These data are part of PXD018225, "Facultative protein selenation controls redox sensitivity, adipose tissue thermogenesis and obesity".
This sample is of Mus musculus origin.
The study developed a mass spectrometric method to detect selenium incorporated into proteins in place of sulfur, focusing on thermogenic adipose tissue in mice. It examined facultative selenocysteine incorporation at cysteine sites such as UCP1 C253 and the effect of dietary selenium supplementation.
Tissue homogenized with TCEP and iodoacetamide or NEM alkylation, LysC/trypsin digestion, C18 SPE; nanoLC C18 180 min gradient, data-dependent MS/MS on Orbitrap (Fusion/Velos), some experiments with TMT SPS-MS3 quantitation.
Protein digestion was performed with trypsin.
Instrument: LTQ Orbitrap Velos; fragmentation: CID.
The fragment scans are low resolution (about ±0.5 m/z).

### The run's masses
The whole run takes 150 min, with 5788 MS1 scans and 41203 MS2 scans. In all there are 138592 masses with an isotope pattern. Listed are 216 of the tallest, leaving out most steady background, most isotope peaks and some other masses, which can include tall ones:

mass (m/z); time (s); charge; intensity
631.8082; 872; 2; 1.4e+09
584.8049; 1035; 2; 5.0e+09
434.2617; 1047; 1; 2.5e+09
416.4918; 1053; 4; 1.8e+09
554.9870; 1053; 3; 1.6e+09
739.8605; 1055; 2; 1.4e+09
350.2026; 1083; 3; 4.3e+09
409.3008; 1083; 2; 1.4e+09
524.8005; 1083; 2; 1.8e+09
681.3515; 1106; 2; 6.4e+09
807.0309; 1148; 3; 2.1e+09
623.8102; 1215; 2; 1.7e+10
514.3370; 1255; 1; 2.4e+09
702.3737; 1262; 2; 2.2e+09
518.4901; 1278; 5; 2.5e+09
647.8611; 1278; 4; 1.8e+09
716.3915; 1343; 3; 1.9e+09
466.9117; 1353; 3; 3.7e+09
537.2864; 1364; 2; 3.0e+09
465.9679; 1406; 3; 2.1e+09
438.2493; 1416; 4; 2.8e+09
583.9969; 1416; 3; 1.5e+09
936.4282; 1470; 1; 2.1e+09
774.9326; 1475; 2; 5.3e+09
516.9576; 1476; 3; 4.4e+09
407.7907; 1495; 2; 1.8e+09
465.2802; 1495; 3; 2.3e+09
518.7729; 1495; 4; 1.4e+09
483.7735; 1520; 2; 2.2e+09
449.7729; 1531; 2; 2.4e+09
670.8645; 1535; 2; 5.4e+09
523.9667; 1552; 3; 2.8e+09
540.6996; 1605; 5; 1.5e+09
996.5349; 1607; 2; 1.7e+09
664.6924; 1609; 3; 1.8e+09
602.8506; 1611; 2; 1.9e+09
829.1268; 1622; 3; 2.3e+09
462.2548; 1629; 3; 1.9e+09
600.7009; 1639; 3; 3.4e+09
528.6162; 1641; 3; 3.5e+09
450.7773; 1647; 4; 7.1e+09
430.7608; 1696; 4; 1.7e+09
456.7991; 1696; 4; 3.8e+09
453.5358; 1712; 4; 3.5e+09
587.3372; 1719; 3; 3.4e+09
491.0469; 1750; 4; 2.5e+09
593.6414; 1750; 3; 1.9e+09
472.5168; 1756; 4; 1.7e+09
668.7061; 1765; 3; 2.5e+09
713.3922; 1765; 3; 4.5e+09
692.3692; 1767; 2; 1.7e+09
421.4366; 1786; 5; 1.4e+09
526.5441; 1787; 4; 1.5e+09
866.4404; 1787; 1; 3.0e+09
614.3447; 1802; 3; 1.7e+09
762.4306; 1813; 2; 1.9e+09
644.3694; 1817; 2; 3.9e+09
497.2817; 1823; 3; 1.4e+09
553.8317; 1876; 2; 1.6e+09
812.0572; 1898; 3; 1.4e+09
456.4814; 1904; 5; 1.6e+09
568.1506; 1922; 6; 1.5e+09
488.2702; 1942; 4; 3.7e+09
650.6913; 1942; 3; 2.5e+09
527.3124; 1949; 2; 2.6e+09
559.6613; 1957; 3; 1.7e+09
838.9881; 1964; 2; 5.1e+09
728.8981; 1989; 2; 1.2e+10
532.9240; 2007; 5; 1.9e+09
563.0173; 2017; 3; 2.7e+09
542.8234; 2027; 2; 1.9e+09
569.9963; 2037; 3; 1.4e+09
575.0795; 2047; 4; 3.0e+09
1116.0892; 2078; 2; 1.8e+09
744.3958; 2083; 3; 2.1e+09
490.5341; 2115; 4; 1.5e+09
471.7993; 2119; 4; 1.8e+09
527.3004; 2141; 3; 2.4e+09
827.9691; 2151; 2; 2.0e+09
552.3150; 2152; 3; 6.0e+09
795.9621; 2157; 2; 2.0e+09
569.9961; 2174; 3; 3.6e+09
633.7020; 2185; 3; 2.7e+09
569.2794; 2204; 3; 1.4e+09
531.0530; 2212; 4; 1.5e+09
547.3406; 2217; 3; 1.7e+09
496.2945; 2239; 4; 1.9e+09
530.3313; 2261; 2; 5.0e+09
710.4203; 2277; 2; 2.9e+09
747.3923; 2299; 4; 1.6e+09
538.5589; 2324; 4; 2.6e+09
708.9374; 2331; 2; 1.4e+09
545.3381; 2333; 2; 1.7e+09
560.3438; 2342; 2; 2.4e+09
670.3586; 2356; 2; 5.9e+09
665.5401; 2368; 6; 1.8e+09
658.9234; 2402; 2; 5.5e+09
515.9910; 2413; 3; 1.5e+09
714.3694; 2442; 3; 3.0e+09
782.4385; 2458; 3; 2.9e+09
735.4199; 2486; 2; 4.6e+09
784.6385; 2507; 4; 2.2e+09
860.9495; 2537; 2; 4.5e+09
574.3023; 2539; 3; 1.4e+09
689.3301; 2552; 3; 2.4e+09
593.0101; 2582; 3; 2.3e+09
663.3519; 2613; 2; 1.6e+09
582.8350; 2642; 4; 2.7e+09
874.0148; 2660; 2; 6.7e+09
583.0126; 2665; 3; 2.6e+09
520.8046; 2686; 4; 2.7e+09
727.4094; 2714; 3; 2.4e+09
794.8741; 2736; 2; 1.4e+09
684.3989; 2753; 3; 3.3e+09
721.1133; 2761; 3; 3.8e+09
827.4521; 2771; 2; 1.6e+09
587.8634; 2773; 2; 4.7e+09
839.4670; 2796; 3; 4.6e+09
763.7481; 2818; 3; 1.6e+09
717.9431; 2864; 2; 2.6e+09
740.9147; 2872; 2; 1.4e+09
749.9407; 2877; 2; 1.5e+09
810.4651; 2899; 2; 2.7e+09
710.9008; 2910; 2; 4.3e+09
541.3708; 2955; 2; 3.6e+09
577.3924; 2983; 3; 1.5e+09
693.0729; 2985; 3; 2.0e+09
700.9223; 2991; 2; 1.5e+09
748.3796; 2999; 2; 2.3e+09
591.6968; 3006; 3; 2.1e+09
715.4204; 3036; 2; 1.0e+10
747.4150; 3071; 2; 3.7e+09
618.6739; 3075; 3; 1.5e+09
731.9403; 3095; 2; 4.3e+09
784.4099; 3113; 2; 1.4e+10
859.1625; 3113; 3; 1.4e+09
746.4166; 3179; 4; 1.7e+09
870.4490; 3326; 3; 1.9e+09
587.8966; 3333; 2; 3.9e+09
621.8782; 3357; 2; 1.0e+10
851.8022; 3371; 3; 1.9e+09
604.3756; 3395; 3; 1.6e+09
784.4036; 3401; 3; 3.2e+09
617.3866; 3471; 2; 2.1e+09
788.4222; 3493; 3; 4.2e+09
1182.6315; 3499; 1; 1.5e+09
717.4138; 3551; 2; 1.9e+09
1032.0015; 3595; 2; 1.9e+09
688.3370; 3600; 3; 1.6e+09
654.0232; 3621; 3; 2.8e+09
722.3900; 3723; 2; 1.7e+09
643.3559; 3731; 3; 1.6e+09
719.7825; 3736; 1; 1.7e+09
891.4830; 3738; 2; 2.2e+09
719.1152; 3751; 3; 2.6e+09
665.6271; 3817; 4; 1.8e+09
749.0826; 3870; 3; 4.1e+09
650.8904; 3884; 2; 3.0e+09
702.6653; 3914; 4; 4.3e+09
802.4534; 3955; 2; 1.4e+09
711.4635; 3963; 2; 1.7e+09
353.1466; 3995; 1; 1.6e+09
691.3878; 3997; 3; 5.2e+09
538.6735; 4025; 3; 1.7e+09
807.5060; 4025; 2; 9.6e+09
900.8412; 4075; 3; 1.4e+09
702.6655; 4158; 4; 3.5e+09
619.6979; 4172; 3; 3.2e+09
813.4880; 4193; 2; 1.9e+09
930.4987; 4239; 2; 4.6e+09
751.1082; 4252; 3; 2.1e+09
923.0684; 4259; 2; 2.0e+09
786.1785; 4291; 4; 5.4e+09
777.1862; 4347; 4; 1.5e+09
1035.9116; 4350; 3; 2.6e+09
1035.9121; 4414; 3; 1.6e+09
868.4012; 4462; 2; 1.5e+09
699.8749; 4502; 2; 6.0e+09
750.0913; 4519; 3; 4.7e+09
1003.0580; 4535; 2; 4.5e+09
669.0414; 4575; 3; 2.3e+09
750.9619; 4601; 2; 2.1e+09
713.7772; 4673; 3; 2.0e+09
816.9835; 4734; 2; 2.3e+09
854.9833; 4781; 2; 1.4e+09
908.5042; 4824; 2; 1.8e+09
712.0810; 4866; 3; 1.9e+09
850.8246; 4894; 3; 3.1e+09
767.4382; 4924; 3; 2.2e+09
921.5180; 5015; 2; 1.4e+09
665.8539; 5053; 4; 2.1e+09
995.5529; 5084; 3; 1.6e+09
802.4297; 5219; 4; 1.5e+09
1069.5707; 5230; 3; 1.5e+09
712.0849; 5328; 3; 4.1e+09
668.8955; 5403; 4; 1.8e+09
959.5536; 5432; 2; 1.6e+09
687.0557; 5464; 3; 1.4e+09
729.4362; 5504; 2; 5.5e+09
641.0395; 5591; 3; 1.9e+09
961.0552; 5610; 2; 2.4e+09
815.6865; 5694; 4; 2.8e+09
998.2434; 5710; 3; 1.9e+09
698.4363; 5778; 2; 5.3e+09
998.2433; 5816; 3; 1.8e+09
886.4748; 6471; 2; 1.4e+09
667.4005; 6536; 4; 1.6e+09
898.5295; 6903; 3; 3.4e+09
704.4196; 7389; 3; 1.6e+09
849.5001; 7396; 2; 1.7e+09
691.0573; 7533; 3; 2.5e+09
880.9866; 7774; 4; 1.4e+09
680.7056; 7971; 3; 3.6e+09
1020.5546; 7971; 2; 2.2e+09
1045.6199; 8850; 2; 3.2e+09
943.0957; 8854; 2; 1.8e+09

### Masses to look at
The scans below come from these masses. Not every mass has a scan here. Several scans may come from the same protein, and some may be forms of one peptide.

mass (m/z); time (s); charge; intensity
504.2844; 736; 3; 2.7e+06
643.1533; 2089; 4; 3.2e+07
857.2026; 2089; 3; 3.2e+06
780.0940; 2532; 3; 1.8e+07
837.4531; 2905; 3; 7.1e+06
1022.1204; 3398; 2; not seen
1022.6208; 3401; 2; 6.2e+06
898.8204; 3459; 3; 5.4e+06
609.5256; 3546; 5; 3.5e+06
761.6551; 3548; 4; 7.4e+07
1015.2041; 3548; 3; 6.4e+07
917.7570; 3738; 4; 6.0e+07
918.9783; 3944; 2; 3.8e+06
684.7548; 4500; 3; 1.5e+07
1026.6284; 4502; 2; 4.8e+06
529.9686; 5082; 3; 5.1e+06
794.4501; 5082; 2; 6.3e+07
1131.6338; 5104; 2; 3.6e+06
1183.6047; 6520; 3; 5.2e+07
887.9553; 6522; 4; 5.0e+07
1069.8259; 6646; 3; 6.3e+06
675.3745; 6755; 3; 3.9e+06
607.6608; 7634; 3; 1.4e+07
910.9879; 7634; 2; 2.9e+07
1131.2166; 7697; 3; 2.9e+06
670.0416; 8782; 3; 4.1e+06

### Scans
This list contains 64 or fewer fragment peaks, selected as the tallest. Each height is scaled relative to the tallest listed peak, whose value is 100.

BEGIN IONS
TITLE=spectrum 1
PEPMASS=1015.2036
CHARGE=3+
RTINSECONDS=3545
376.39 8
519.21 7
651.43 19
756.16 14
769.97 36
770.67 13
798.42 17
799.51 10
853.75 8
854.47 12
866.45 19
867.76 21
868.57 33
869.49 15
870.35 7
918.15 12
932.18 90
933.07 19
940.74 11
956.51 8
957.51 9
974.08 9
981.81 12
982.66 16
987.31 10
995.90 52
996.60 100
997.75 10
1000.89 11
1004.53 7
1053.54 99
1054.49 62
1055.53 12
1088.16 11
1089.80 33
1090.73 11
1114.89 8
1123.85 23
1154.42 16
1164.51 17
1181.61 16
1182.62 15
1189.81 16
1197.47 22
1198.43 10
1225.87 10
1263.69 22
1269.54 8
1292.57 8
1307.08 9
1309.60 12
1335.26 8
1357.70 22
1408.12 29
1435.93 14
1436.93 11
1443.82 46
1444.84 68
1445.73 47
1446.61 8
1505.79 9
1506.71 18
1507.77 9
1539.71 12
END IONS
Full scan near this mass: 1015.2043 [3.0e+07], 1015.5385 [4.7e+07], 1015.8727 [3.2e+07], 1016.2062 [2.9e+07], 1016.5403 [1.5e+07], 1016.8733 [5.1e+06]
Assignment: [TMT6plex]-TTSFAESC[Nethylmaleimide]K[TMT6plex]PVQQPSAFGSMK[TMT6plex], 99%
Matched peaks:
- 376.39: y1
- 519.21: b3
- 651.43: y4
- 769.97: b9^2 or y16^3
- 798.42: y5
- 799.51: y5 13C
- 866.45: b6
- 932.18: y13^2 or b12^2
- 956.51: y7
- 995.90: b13^2
- 1053.54: y8
- 1054.49: y8 13C
- 1088.16: b15^2
- 1089.80: y15^2
- 1123.85: b16^2
- 1154.42: y16^2
- 1164.51: y9-NH3 or b8-NH3
- 1181.61: y9 or b8
- 1189.81: y17^2
- 1197.47: b17^2
- 1225.87: b18^2
- 1269.54: b19^2
- 1292.57: y10-NH3
- 1307.08: y19^2
- 1309.60: y10
- 1505.79: y12

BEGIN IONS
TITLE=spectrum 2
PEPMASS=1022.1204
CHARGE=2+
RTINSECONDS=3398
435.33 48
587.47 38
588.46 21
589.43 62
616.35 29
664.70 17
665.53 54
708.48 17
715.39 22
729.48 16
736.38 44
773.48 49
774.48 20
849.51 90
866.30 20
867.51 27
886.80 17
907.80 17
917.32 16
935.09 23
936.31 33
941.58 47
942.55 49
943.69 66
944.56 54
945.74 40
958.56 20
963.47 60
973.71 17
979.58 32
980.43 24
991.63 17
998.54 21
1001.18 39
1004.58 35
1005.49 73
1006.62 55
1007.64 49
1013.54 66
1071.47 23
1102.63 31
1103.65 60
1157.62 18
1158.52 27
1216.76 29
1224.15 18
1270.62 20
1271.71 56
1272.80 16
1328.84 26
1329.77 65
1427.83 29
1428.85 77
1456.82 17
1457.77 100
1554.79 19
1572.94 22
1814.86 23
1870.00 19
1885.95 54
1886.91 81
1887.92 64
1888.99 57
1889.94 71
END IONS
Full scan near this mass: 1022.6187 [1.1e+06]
Assignment: [TMT6plex]-K[TMT6plex]GEISELLVGSPSIR, 90%
Matched peaks:
- 587.47: b1
- 616.35: y6
- 715.39: y7
- 773.48: b3
- 774.48: b3 13C
- 886.80: b4
- 935.09: b14^2
- 941.58: y9
- 973.71: b5
- 1013.54: precursor-H2O^2
- 1102.63: b6
- 1157.62: y11
- 1270.62: y12
- 1328.84: b8
- 1427.83: b9
- 1456.82: y14
- 1554.79: b11-NH3

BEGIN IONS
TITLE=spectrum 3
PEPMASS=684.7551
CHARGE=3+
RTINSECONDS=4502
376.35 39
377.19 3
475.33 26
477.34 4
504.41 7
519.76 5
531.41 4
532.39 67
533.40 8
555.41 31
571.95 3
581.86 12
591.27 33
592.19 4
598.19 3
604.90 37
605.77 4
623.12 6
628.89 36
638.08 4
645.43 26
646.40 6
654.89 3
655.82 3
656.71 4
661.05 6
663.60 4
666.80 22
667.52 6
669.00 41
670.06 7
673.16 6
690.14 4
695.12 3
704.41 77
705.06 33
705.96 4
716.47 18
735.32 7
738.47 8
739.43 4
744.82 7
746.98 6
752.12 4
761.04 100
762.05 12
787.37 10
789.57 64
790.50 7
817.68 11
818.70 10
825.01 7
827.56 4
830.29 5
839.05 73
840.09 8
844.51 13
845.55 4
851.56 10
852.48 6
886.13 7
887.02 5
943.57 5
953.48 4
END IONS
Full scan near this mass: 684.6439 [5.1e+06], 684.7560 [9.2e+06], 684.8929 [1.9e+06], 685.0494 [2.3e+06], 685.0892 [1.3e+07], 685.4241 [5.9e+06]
Assignment: [TMT6plex]-GVIVHTMAAVQALGVK[TMT6plex], 99%
Matched peaks:
- 376.35: y1
- 377.19: y1 13C
- 475.33: y2
- 519.76: b8^2
- 532.39: y3
- 533.40: y3 13C
- 555.41: b9^2
- 604.90: b10^2
- 645.43: y4
- 646.40: y4 13C
- 669.00: b11^2
- 704.41: b12^2
- 716.47: y5
- 761.04: b13^2
- 789.57: b14^2
- 839.05: b15^2
- 844.51: y6
- 845.55: y6 13C
- 943.57: y7

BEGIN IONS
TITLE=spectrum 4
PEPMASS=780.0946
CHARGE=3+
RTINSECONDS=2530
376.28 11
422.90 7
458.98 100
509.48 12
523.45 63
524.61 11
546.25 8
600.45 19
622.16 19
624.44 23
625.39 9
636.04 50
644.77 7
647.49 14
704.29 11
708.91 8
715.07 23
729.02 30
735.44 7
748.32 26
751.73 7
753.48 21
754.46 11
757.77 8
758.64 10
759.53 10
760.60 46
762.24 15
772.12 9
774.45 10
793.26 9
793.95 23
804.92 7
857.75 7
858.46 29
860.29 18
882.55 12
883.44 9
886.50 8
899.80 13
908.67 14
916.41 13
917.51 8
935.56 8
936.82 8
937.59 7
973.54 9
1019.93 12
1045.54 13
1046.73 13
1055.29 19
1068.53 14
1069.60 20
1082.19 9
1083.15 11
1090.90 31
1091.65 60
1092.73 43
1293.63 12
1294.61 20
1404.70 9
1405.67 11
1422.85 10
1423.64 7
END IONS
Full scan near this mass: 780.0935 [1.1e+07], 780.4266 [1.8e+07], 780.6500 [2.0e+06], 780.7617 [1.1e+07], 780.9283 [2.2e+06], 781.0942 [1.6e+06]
Assignment: [TMT6plex]-AE[Methyl]K[TMT6plex]DEPGAWEETFK[TMT6plex], 75% or [TMT6plex]-AEK[TMT6plex]D[Methyl]EPGAWEETFK[TMT6plex], 10%
Too few site-determining ions to place the modification firmly.
Matched peaks (best match):
- 376.28: y1
- 458.98: b4^2
- 523.45: y2
- 524.61: y2 13C
- 600.45: b7^2
- 624.44: y3
- 625.39: y3 13C
- 636.04: b8^2
- 647.49: y9^2
- 729.02: b9^2
- 735.44: y4-H2O
- 753.48: y4
- 754.46: y4 13C
- 760.60: y11-H2O^2
- 774.45: precursor-H2O^3
- 882.55: y5
- 908.67: b12^2
- 916.41: b4
- 917.51: b4 13C
- 1019.93: y13^2
- 1045.54: b5
- 1068.53: y6
- 1293.63: y9
- 1422.85: y10

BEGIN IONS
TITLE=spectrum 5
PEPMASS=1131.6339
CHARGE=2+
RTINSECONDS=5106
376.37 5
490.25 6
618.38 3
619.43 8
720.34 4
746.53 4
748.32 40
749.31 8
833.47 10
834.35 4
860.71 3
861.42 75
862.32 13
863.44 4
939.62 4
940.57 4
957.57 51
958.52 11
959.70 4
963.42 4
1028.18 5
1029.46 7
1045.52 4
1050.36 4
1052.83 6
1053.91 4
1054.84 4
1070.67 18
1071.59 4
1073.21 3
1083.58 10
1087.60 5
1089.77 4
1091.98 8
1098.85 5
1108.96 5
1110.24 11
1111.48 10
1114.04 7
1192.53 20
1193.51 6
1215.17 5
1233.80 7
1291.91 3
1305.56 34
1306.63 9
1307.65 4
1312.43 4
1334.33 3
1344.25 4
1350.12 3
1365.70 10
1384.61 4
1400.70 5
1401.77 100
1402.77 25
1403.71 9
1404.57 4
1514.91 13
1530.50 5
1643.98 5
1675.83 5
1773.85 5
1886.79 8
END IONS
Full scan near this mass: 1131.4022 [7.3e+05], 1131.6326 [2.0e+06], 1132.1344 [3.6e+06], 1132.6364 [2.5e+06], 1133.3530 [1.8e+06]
Assignment: [TMT6plex]-EMEEIPAYLPNGTVLK[TMT6plex], 99%
Matched peaks:
- 376.37: y1
- 490.25: b2
- 619.43: b3
- 720.34: a4
- 746.53: y5
- 748.32: b4
- 749.31: b4 13C
- 833.47: a5
- 861.42: b5
- 862.32: b5 13C
- 939.62: y7-H2O
- 957.57: y7
- 1029.46: b7
- 1070.67: y8
- 1071.59: y8 13C
- 1192.53: b8
- 1193.51: b8 13C
- 1233.80: y9
- 1305.56: b9
- 1306.63: b9 13C
- 1384.61: b10-H2O
- 1401.77: y11
- 1514.91: y12
- 1643.98: y13
- 1773.85: b14

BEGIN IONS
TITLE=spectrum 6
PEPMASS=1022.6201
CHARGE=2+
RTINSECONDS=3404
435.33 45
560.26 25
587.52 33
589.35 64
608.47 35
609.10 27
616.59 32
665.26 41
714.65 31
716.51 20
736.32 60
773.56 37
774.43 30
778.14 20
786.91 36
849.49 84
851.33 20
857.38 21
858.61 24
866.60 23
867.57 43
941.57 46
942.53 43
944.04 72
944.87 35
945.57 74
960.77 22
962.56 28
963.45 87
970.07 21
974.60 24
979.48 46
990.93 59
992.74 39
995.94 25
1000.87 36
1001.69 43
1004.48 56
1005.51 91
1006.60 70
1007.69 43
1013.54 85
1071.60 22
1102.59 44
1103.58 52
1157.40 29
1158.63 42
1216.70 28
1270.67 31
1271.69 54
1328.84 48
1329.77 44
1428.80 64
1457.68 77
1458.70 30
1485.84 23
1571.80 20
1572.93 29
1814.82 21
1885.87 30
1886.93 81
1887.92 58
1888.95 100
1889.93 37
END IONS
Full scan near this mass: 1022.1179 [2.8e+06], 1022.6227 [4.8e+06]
Assignment: [TMT6plex]-K[TMT6plex]GEISELLVGSPSIR at M+1, 99%
Matched peaks:
- 587.52: b1
- 608.47: b7^2
- 616.59: a2 or y6
- 714.65: b9^2
- 773.56: b3
- 858.61: a4
- 941.57: y9
- 1013.54: precursor-H2O^2
- 1102.59: b6
- 1157.40: y11
- 1270.67: y12
- 1328.84: b8
- 1329.77: b8 13C
- 1571.80: b11

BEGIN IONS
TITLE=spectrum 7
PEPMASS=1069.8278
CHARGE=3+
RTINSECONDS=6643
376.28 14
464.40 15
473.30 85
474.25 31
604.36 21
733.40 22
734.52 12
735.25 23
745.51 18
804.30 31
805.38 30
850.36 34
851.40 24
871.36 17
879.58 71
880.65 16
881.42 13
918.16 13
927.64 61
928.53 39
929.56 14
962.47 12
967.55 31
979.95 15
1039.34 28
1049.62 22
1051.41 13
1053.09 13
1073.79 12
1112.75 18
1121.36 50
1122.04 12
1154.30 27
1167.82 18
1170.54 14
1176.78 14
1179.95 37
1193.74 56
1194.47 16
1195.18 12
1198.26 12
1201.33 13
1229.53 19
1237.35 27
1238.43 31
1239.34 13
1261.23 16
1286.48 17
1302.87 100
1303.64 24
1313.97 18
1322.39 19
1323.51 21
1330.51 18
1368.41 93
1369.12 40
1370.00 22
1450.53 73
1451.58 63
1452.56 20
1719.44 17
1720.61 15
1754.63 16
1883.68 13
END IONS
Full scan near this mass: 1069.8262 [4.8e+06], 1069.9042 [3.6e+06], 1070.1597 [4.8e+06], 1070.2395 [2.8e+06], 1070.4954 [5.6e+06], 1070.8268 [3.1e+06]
Assignment: [TMT6plex]-DFGWDPC[Nethylmaleimide]FQPDGYEQTYAEMPK[TMT6plex], 99%
Matched peaks:
- 376.28: y1
- 473.30: y2
- 474.25: y2 13C
- 604.36: y3
- 733.40: y4
- 734.52: y4 13C
- 735.25: b4
- 804.30: y5
- 850.36: b5
- 879.58: y13^2
- 967.55: y6
- 1051.41: y7-NH3
- 1121.36: b16^2
- 1122.04: y16-H2O^2
- 1170.54: y17-H2O^2
- 1179.95: y17^2
- 1193.74: b17-H2O^2
- 1238.43: b18^2
- 1302.87: b19^2
- 1322.39: b8
- 1330.51: y19^2
- 1368.41: b20^2
- 1450.53: b9
- 1451.58: b9 13C

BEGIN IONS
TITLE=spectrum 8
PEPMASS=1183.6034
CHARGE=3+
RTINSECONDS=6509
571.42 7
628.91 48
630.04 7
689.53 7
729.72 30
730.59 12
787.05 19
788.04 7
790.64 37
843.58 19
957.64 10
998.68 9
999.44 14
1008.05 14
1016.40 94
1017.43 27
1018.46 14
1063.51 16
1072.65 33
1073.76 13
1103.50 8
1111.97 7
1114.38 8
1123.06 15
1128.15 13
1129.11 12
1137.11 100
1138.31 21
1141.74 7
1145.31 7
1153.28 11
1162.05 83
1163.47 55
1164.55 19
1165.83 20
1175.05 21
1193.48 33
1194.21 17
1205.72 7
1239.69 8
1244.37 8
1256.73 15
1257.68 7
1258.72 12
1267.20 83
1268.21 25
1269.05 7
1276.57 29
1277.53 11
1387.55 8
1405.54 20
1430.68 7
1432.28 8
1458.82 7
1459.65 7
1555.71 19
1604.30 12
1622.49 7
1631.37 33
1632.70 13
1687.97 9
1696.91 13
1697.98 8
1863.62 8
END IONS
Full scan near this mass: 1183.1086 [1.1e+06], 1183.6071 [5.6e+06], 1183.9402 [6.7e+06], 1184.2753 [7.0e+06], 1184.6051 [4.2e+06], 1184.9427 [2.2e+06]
Assignment: [TMT6plex]-DLLNK[TMT6plex]VDSDNLC[Nethylmaleimide]TEEIFPTEGAGTDLR, 99%
Matched peaks:
- 628.91: b7^2
- 689.53: y7
- 729.72: b9^2
- 787.05: b10^2
- 843.58: b11^2
- 957.64: b12^2
- 1008.05: b13^2
- 1016.40: y10
- 1017.43: y10 13C
- 1063.51: b14-H2O^2
- 1072.65: b14^2
- 1103.50: y19^2
- 1128.15: b15-H2O^2
- 1137.11: b15^2
- 1141.74: b6
- 1163.47: y11
- 1164.55: y11 13C
- 1193.48: b16^2
- 1239.69: b7-NH3
- 1256.73: b7
- 1257.68: b7 13C
- 1267.20: b17^2
- 1276.57: y12
- 1277.53: y12 13C
- 1387.55: y13-H2O
- 1405.54: y13
- 1458.82: b9
- 1459.65: b21^2
- 1555.71: b10-NH3
- 1631.37: b25^2
- 1687.97: b26^2
- 1863.62: y16

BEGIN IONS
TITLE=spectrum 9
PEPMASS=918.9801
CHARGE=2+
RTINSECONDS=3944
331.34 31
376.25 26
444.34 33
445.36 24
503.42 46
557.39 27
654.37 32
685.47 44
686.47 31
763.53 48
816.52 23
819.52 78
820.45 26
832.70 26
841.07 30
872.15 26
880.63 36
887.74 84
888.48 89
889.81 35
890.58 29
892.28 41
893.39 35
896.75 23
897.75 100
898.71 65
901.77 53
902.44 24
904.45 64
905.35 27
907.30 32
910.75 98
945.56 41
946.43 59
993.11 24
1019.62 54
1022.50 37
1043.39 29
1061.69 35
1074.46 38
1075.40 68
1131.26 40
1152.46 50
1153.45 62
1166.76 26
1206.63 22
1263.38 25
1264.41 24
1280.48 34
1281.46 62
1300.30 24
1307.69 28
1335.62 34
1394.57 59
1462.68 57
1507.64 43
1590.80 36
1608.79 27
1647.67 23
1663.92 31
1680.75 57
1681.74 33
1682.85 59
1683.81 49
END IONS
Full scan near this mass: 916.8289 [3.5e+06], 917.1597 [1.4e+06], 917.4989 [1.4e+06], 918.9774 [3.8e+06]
Assignment: [TMT6plex]-TLLQMEEMESQIR, 99%
Matched peaks:
- 331.34: b1
- 444.34: b2
- 503.42: y4
- 557.39: b3
- 685.47: b4
- 763.53: y6
- 816.52: b5
- 892.28: y7
- 945.56: b6
- 1074.46: b7
- 1152.46: y9
- 1280.48: y10

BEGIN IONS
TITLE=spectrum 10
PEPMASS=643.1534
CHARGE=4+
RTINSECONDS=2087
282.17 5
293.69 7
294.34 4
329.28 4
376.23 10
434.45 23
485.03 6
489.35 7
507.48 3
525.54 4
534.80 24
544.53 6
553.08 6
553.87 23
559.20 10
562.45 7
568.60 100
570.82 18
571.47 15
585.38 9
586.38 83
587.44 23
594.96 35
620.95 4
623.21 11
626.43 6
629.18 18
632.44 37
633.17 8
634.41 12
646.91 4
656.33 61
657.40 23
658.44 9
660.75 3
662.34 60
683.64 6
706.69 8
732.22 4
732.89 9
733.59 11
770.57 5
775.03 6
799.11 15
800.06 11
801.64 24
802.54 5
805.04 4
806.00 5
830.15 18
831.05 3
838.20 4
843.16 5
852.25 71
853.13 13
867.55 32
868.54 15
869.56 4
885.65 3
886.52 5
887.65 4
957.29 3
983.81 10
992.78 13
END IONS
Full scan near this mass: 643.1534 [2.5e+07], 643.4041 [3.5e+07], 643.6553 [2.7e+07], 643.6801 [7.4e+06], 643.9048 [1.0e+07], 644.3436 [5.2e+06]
Assignment: [TMT6plex]-SQQPLK[TMT6plex]PQVHTPIAPIK[TMT6plex], 99%
Matched peaks:
- 293.69: y3^2
- 329.28: y4^2
- 376.23: y1
- 434.45: y6^2
- 489.35: y2
- 534.80: b10^3
- 568.60: b11^3
- 570.82: b6^2
- 586.38: y3
- 587.44: y3 13C
- 634.41: y13^3
- 662.34: b14^3
- 683.64: b8^2
- 732.89: b9^2
- 770.57: y5
- 801.64: b10^2
- 852.25: b11^2
- 867.55: y6
- 868.54: y6 13C
- 957.29: b13^2
- 983.81: b14-H2O^2
- 992.78: b14^2

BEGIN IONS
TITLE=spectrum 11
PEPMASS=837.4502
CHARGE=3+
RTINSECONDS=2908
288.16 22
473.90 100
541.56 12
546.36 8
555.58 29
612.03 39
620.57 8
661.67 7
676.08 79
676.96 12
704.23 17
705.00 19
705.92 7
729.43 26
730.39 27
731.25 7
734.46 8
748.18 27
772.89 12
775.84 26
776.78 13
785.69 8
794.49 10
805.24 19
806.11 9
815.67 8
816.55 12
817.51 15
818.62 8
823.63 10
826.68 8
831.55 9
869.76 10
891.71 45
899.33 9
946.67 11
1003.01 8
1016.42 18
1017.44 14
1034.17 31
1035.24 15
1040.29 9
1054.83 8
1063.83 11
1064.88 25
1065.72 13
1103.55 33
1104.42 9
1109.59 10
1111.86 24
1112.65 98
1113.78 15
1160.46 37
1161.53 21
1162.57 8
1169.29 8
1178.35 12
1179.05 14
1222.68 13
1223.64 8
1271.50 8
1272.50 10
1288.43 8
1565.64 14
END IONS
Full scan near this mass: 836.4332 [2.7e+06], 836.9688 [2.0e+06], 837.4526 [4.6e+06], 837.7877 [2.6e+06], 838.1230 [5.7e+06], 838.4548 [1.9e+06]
Assignment: [TMT6plex]-K[TMT6plex]MLDYLQGSGETPQTDIR, 99%
Matched peaks:
- 288.16: y2
- 473.90: b4^2
- 555.58: b5^2
- 612.03: b6^2
- 676.08: b7^2
- 704.23: b8^2
- 729.43: y6
- 748.18: b9^2
- 891.71: b12^2
- 946.67: b4
- 1016.42: y9
- 1017.44: y9 13C
- 1054.83: b15^2
- 1103.55: y10
- 1104.42: y10 13C
- 1109.59: b5
- 1111.86: b16^2
- 1160.46: y11
- 1161.53: y11 13C
- 1222.68: b6
- 1223.64: b6 13C
- 1271.50: y12-NH3
- 1288.43: y12

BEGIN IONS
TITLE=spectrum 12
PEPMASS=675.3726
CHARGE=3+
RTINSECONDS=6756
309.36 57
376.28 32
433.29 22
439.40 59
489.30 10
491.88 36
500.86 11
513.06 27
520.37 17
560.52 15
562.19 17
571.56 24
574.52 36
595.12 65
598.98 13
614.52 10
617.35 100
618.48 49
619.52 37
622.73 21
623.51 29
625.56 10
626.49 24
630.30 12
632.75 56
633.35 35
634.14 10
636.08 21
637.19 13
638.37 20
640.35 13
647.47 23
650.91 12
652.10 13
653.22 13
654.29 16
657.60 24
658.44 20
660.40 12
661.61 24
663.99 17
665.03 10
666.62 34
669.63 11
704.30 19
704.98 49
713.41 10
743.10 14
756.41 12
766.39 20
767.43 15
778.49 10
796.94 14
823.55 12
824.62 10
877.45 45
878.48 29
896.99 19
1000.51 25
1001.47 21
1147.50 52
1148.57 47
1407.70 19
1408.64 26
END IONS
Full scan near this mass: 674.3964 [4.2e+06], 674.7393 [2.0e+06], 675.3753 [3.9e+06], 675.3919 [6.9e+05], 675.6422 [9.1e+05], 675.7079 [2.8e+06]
Assignment: [TMT6plex]-FYLLSM[Oxidation]FPYPSGK[TMT6plex], 99%
Matched peaks:
- 309.36: y4^2
- 376.28: y1
- 433.29: y2
- 439.40: y6^2
- 491.88: b6-H2O^2
- 500.86: b6^2
- 513.06: y7^2
- 520.37: y3
- 574.52: b7^2
- 617.35: y4
- 618.48: y4 13C
- 622.73: b8^2
- 630.30: y9^2
- 653.22: b3
- 669.63: precursor-H2O^3
- 704.30: b9^2
- 743.10: y11^2
- 766.39: b4
- 877.45: y6
- 878.48: y6 13C
- 1000.51: b6
- 1147.50: b7
- 1148.57: b7 13C
- 1407.70: b9

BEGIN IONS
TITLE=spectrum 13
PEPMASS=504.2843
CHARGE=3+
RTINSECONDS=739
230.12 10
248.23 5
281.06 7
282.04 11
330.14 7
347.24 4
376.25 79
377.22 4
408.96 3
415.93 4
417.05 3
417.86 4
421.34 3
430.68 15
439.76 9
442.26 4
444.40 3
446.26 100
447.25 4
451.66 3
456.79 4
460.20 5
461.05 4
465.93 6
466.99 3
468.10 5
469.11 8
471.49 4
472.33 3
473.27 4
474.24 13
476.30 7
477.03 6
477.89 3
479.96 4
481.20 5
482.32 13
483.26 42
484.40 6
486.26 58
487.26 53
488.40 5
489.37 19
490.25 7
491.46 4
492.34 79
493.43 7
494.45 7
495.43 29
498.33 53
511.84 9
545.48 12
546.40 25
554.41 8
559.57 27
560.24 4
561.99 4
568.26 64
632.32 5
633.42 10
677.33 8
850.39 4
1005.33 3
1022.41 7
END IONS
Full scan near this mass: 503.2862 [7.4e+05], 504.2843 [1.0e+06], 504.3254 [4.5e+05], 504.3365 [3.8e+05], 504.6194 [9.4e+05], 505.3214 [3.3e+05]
Assignment: [TMT6plex]-SC[Nethylmaleimide]LGYSLGK[TMT6plex], 50% or [TMT6plex]-SC[Nethylmaleimide]LGYSGLK[TMT6plex], 35%
Two adjacent residues could be the other way round.
Matched peaks (best match):
- 376.25: y1
- 377.22: y1 13C
- 430.68: b5-H2O^2
- 439.76: b5^2
- 474.24: b6-H2O^2
- 483.26: b6^2
- 498.33: precursor-H2O^3
- 545.48: b2
- 546.40: y3
- 559.57: b8-H2O^2
- 568.26: b8^2
- 633.42: y4

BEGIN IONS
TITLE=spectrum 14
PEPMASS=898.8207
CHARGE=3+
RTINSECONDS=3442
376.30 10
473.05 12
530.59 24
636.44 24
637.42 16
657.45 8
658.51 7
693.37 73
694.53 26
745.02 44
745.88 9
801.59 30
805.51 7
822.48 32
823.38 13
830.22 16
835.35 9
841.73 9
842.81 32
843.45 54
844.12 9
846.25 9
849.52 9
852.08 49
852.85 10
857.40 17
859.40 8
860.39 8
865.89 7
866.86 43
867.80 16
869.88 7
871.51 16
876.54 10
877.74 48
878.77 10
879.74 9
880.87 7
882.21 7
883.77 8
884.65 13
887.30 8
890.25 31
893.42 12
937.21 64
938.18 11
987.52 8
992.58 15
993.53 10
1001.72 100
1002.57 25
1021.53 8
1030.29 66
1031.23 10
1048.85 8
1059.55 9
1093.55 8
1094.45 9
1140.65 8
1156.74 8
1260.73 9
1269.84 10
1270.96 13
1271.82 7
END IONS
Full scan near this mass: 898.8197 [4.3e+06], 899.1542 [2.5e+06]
Assignment: [TMT6plex]-LSVSGRDDNSVELTVAEGPYK[TMT6plex], 99%
Matched peaks:
- 376.30: y1
- 473.05: b7^2
- 530.59: b8^2
- 636.44: y3
- 693.37: y4
- 694.53: y4 13C
- 745.02: b12^2
- 801.59: b13^2
- 805.51: y5-NH3
- 822.48: y5
- 823.38: y5 13C
- 852.08: b14^2
- 893.42: y6
- 937.21: b16^2
- 992.58: y7
- 993.53: y7 13C
- 1001.72: b17^2
- 1030.29: b18^2
- 1059.55: b8
- 1093.55: y8
- 1156.74: b9-NH3
- 1260.73: b10

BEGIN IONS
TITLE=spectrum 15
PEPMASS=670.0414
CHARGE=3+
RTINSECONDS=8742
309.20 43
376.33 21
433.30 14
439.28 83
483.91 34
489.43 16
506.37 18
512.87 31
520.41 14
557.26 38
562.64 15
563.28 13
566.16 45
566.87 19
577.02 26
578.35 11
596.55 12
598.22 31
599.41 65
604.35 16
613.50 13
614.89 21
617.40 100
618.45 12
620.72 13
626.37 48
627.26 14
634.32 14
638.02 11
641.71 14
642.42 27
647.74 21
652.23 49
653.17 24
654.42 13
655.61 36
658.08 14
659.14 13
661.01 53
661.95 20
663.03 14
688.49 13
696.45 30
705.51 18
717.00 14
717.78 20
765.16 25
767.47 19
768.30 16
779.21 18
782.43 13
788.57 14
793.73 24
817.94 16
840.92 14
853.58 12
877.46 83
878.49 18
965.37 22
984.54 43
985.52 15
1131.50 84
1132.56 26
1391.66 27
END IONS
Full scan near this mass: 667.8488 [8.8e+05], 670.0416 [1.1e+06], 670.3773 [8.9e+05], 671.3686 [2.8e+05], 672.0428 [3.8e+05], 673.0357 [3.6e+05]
Against scan 12, the neutral mass is about 15.99 Da lighter. The peaks in common include that scan's y1, y2, y3, y4, y4^2, y6, y6^2 and y7^2. Moved by the same mass, divided by the ion's charge: that scan's b6 to 984.54, b7 to 1131.50, b7^2 to 566.16, b8^2 to 614.89, b9 to 1391.66.
Assignment: [TMT6plex]-FYLLSMFPYPSGK[TMT6plex], 99%
Matched peaks:
- 309.20: y4^2
- 376.33: y1
- 433.30: y2
- 439.28: y6^2
- 483.91: b6-H2O^2
- 512.87: y7^2
- 520.41: y3
- 557.26: b7-H2O^2
- 566.16: b7^2
- 578.35: y8^2
- 614.89: b8^2
- 617.40: y4
- 618.45: y4 13C
- 696.45: b9^2
- 788.57: b11^2
- 853.58: b5
- 877.46: y6
- 878.49: y6 13C
- 984.54: b6
- 985.52: b6 13C
- 1131.50: b7
- 1132.56: b7 13C
- 1391.66: b9

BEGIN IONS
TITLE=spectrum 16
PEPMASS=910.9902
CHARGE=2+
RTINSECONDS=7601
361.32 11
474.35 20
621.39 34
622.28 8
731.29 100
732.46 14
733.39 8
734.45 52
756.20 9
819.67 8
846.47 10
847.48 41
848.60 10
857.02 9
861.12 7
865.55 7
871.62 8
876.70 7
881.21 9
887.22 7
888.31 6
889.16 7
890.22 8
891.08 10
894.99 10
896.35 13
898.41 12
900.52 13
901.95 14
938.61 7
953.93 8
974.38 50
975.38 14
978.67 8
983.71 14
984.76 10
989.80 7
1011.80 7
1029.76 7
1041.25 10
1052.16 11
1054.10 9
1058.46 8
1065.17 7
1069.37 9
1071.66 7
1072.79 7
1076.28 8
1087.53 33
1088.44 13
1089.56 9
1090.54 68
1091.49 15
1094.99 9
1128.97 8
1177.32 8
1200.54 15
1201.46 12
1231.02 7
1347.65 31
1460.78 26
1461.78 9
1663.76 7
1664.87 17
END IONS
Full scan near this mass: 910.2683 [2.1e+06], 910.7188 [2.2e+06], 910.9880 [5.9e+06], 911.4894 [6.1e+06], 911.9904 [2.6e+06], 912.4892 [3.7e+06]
Assignment: [TMT6plex]-MLFLLGADGGC[Nethylmaleimide]ITR, 99%
Matched peaks:
- 361.32: b1
- 474.35: b2
- 621.39: b3
- 622.28: b3 13C
- 731.29: y6
- 732.46: y6 13C
- 734.45: b4
- 846.47: y7
- 847.48: b5
- 848.60: b5 13C
- 901.95: precursor-H2O^2
- 974.38: y9
- 975.38: y9 13C
- 1087.53: y10
- 1088.44: y10 13C
- 1090.54: b8
- 1091.49: b8 13C
- 1200.54: y11
- 1201.46: y11 13C
- 1347.65: y12
- 1460.78: y13
- 1461.78: y13 13C

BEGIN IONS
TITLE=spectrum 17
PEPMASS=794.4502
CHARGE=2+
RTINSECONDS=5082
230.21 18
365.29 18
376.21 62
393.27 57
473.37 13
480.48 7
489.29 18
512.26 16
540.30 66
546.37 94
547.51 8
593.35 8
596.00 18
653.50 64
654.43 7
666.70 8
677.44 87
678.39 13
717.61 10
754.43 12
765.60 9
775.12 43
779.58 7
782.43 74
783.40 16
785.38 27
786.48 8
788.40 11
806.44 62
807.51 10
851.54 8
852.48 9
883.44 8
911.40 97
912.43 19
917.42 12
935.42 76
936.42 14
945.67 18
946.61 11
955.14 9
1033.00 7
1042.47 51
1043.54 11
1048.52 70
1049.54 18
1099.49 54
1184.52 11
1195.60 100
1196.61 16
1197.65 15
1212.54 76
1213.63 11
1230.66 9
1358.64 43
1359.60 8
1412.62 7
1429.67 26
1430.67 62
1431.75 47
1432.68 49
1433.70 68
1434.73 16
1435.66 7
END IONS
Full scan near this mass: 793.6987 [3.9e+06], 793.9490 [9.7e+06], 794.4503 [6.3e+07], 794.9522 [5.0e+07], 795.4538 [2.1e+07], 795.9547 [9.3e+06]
Assignment: [TMT6plex]-YFLEEMGIK[TMT6plex], 99%
Matched peaks:
- 365.29: a1
- 376.21: y1
- 393.27: b1
- 489.29: y2
- 512.26: a2
- 540.30: b2
- 546.37: y3
- 547.51: y3 13C
- 653.50: b3
- 654.43: b3 13C
- 677.44: y4
- 678.39: y4 13C
- 754.43: a4
- 782.43: b4
- 783.40: b4 13C
- 785.38: precursor-H2O^2
- 788.40: y5-H2O
- 806.44: y5
- 807.51: y5 13C
- 883.44: a5
- 911.40: b5
- 912.43: b5 13C
- 917.42: y6-H2O
- 935.42: y6
- 936.42: y6 13C
- 1042.47: b6
- 1043.54: b6 13C
- 1048.52: y7
- 1049.54: y7 13C
- 1099.49: b7
- 1195.60: y8
- 1196.61: y8 13C
- 1212.54: b8
- 1213.63: b8 13C

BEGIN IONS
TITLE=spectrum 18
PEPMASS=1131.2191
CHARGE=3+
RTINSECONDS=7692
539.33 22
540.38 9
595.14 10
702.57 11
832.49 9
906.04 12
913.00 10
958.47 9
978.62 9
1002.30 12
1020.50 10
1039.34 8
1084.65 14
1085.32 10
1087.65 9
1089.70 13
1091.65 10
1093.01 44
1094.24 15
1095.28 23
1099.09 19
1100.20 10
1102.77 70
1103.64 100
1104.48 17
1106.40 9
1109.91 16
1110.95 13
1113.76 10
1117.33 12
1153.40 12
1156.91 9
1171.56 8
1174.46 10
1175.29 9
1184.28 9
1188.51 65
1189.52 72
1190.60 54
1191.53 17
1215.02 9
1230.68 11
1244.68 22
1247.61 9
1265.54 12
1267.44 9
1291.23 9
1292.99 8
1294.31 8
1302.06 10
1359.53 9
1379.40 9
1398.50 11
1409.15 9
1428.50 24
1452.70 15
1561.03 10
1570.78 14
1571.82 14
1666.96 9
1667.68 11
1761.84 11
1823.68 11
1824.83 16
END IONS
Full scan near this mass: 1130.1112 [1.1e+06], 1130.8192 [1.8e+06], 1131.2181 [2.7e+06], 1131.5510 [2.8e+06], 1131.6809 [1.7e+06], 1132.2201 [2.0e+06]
Assignment: none found

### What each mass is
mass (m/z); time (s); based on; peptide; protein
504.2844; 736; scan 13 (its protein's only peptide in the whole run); [TMT6plex]-SC[Nethylmaleimide]LGYSLGK[TMT6plex] (uncertain); Cyp2a22, if the peptide is right (rests on one peptide)
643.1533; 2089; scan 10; [TMT6plex]-SQQPLK[TMT6plex]PQVHTPIAPIK[TMT6plex]; Scyl2
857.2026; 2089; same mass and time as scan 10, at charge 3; [TMT6plex]-SQQPLK[TMT6plex]PQVHTPIAPIK[TMT6plex]; Scyl2
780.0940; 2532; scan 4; [TMT6plex]-AE[Methyl]K[TMT6plex]DEPGAWEETFK[TMT6plex] (site uncertain); Ganab
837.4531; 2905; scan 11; [TMT6plex]-K[TMT6plex]MLDYLQGSGETPQTDIR; Ganab
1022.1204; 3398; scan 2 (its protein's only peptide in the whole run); [TMT6plex]-K[TMT6plex]GEISELLVGSPSIR; Bsdc1 (rests on one peptide)
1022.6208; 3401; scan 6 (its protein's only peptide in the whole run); [TMT6plex]-K[TMT6plex]GEISELLVGSPSIR at M+1; Bsdc1 (rests on one peptide)
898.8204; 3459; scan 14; [TMT6plex]-LSVSGRDDNSVELTVAEGPYK[TMT6plex]; Ganab
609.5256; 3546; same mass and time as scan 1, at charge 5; [TMT6plex]-TTSFAESC[Nethylmaleimide]K[TMT6plex]PVQQPSAFGSMK[TMT6plex]; Gsk3b
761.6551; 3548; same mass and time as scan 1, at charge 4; [TMT6plex]-TTSFAESC[Nethylmaleimide]K[TMT6plex]PVQQPSAFGSMK[TMT6plex]; Gsk3b
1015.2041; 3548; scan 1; [TMT6plex]-TTSFAESC[Nethylmaleimide]K[TMT6plex]PVQQPSAFGSMK[TMT6plex]; Gsk3b
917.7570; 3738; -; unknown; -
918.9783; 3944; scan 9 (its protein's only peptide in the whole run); [TMT6plex]-TLLQMEEMESQIR; Plxnd1 (rests on one peptide)
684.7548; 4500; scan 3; [TMT6plex]-GVIVHTMAAVQALGVK[TMT6plex]; Acsl3
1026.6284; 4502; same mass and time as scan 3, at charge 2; [TMT6plex]-GVIVHTMAAVQALGVK[TMT6plex]; Acsl3
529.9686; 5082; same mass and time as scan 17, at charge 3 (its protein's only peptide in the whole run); [TMT6plex]-YFLEEMGIK[TMT6plex]; Vcam1 (rests on one peptide)
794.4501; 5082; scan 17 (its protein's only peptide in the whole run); [TMT6plex]-YFLEEMGIK[TMT6plex]; Vcam1 (rests on one peptide)
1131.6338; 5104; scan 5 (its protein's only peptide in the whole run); [TMT6plex]-EMEEIPAYLPNGTVLK[TMT6plex]; Kdm5b (rests on one peptide)
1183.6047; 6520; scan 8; [TMT6plex]-DLLNK[TMT6plex]VDSDNLC[Nethylmaleimide]TEEIFPTEGAGTDLR; Ndufs1
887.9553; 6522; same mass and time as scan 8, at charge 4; [TMT6plex]-DLLNK[TMT6plex]VDSDNLC[Nethylmaleimide]TEEIFPTEGAGTDLR; Ndufs1
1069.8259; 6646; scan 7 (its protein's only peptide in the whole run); [TMT6plex]-DFGWDPC[Nethylmaleimide]FQPDGYEQTYAEMPK[TMT6plex]; Itpa (rests on one peptide)
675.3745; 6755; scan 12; [TMT6plex]-FYLLSM[Oxidation]FPYPSGK[TMT6plex]; Lars2
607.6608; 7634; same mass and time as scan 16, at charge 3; [TMT6plex]-MLFLLGADGGC[Nethylmaleimide]ITR; Ndufs1
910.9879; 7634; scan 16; [TMT6plex]-MLFLLGADGGC[Nethylmaleimide]ITR; Ndufs1
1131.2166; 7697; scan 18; unknown; -
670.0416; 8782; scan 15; [TMT6plex]-FYLLSMFPYPSGK[TMT6plex]; Lars2

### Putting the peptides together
- Scans 4, 11 and 14: 3 peptides of Neutral alpha-glucosidase AB (Ganab, Q8BHN3). These scans cover residues 128-148, 218-231 and 337-354 of its 944 residues.
- Scans 8 and 16: 2 peptides of NADH-ubiquinone oxidoreductase 75 kDa subunit, mitochondrial (Ndufs1, Q91VD9). These scans cover residues 356-382 and 544-557 of its 727 residues.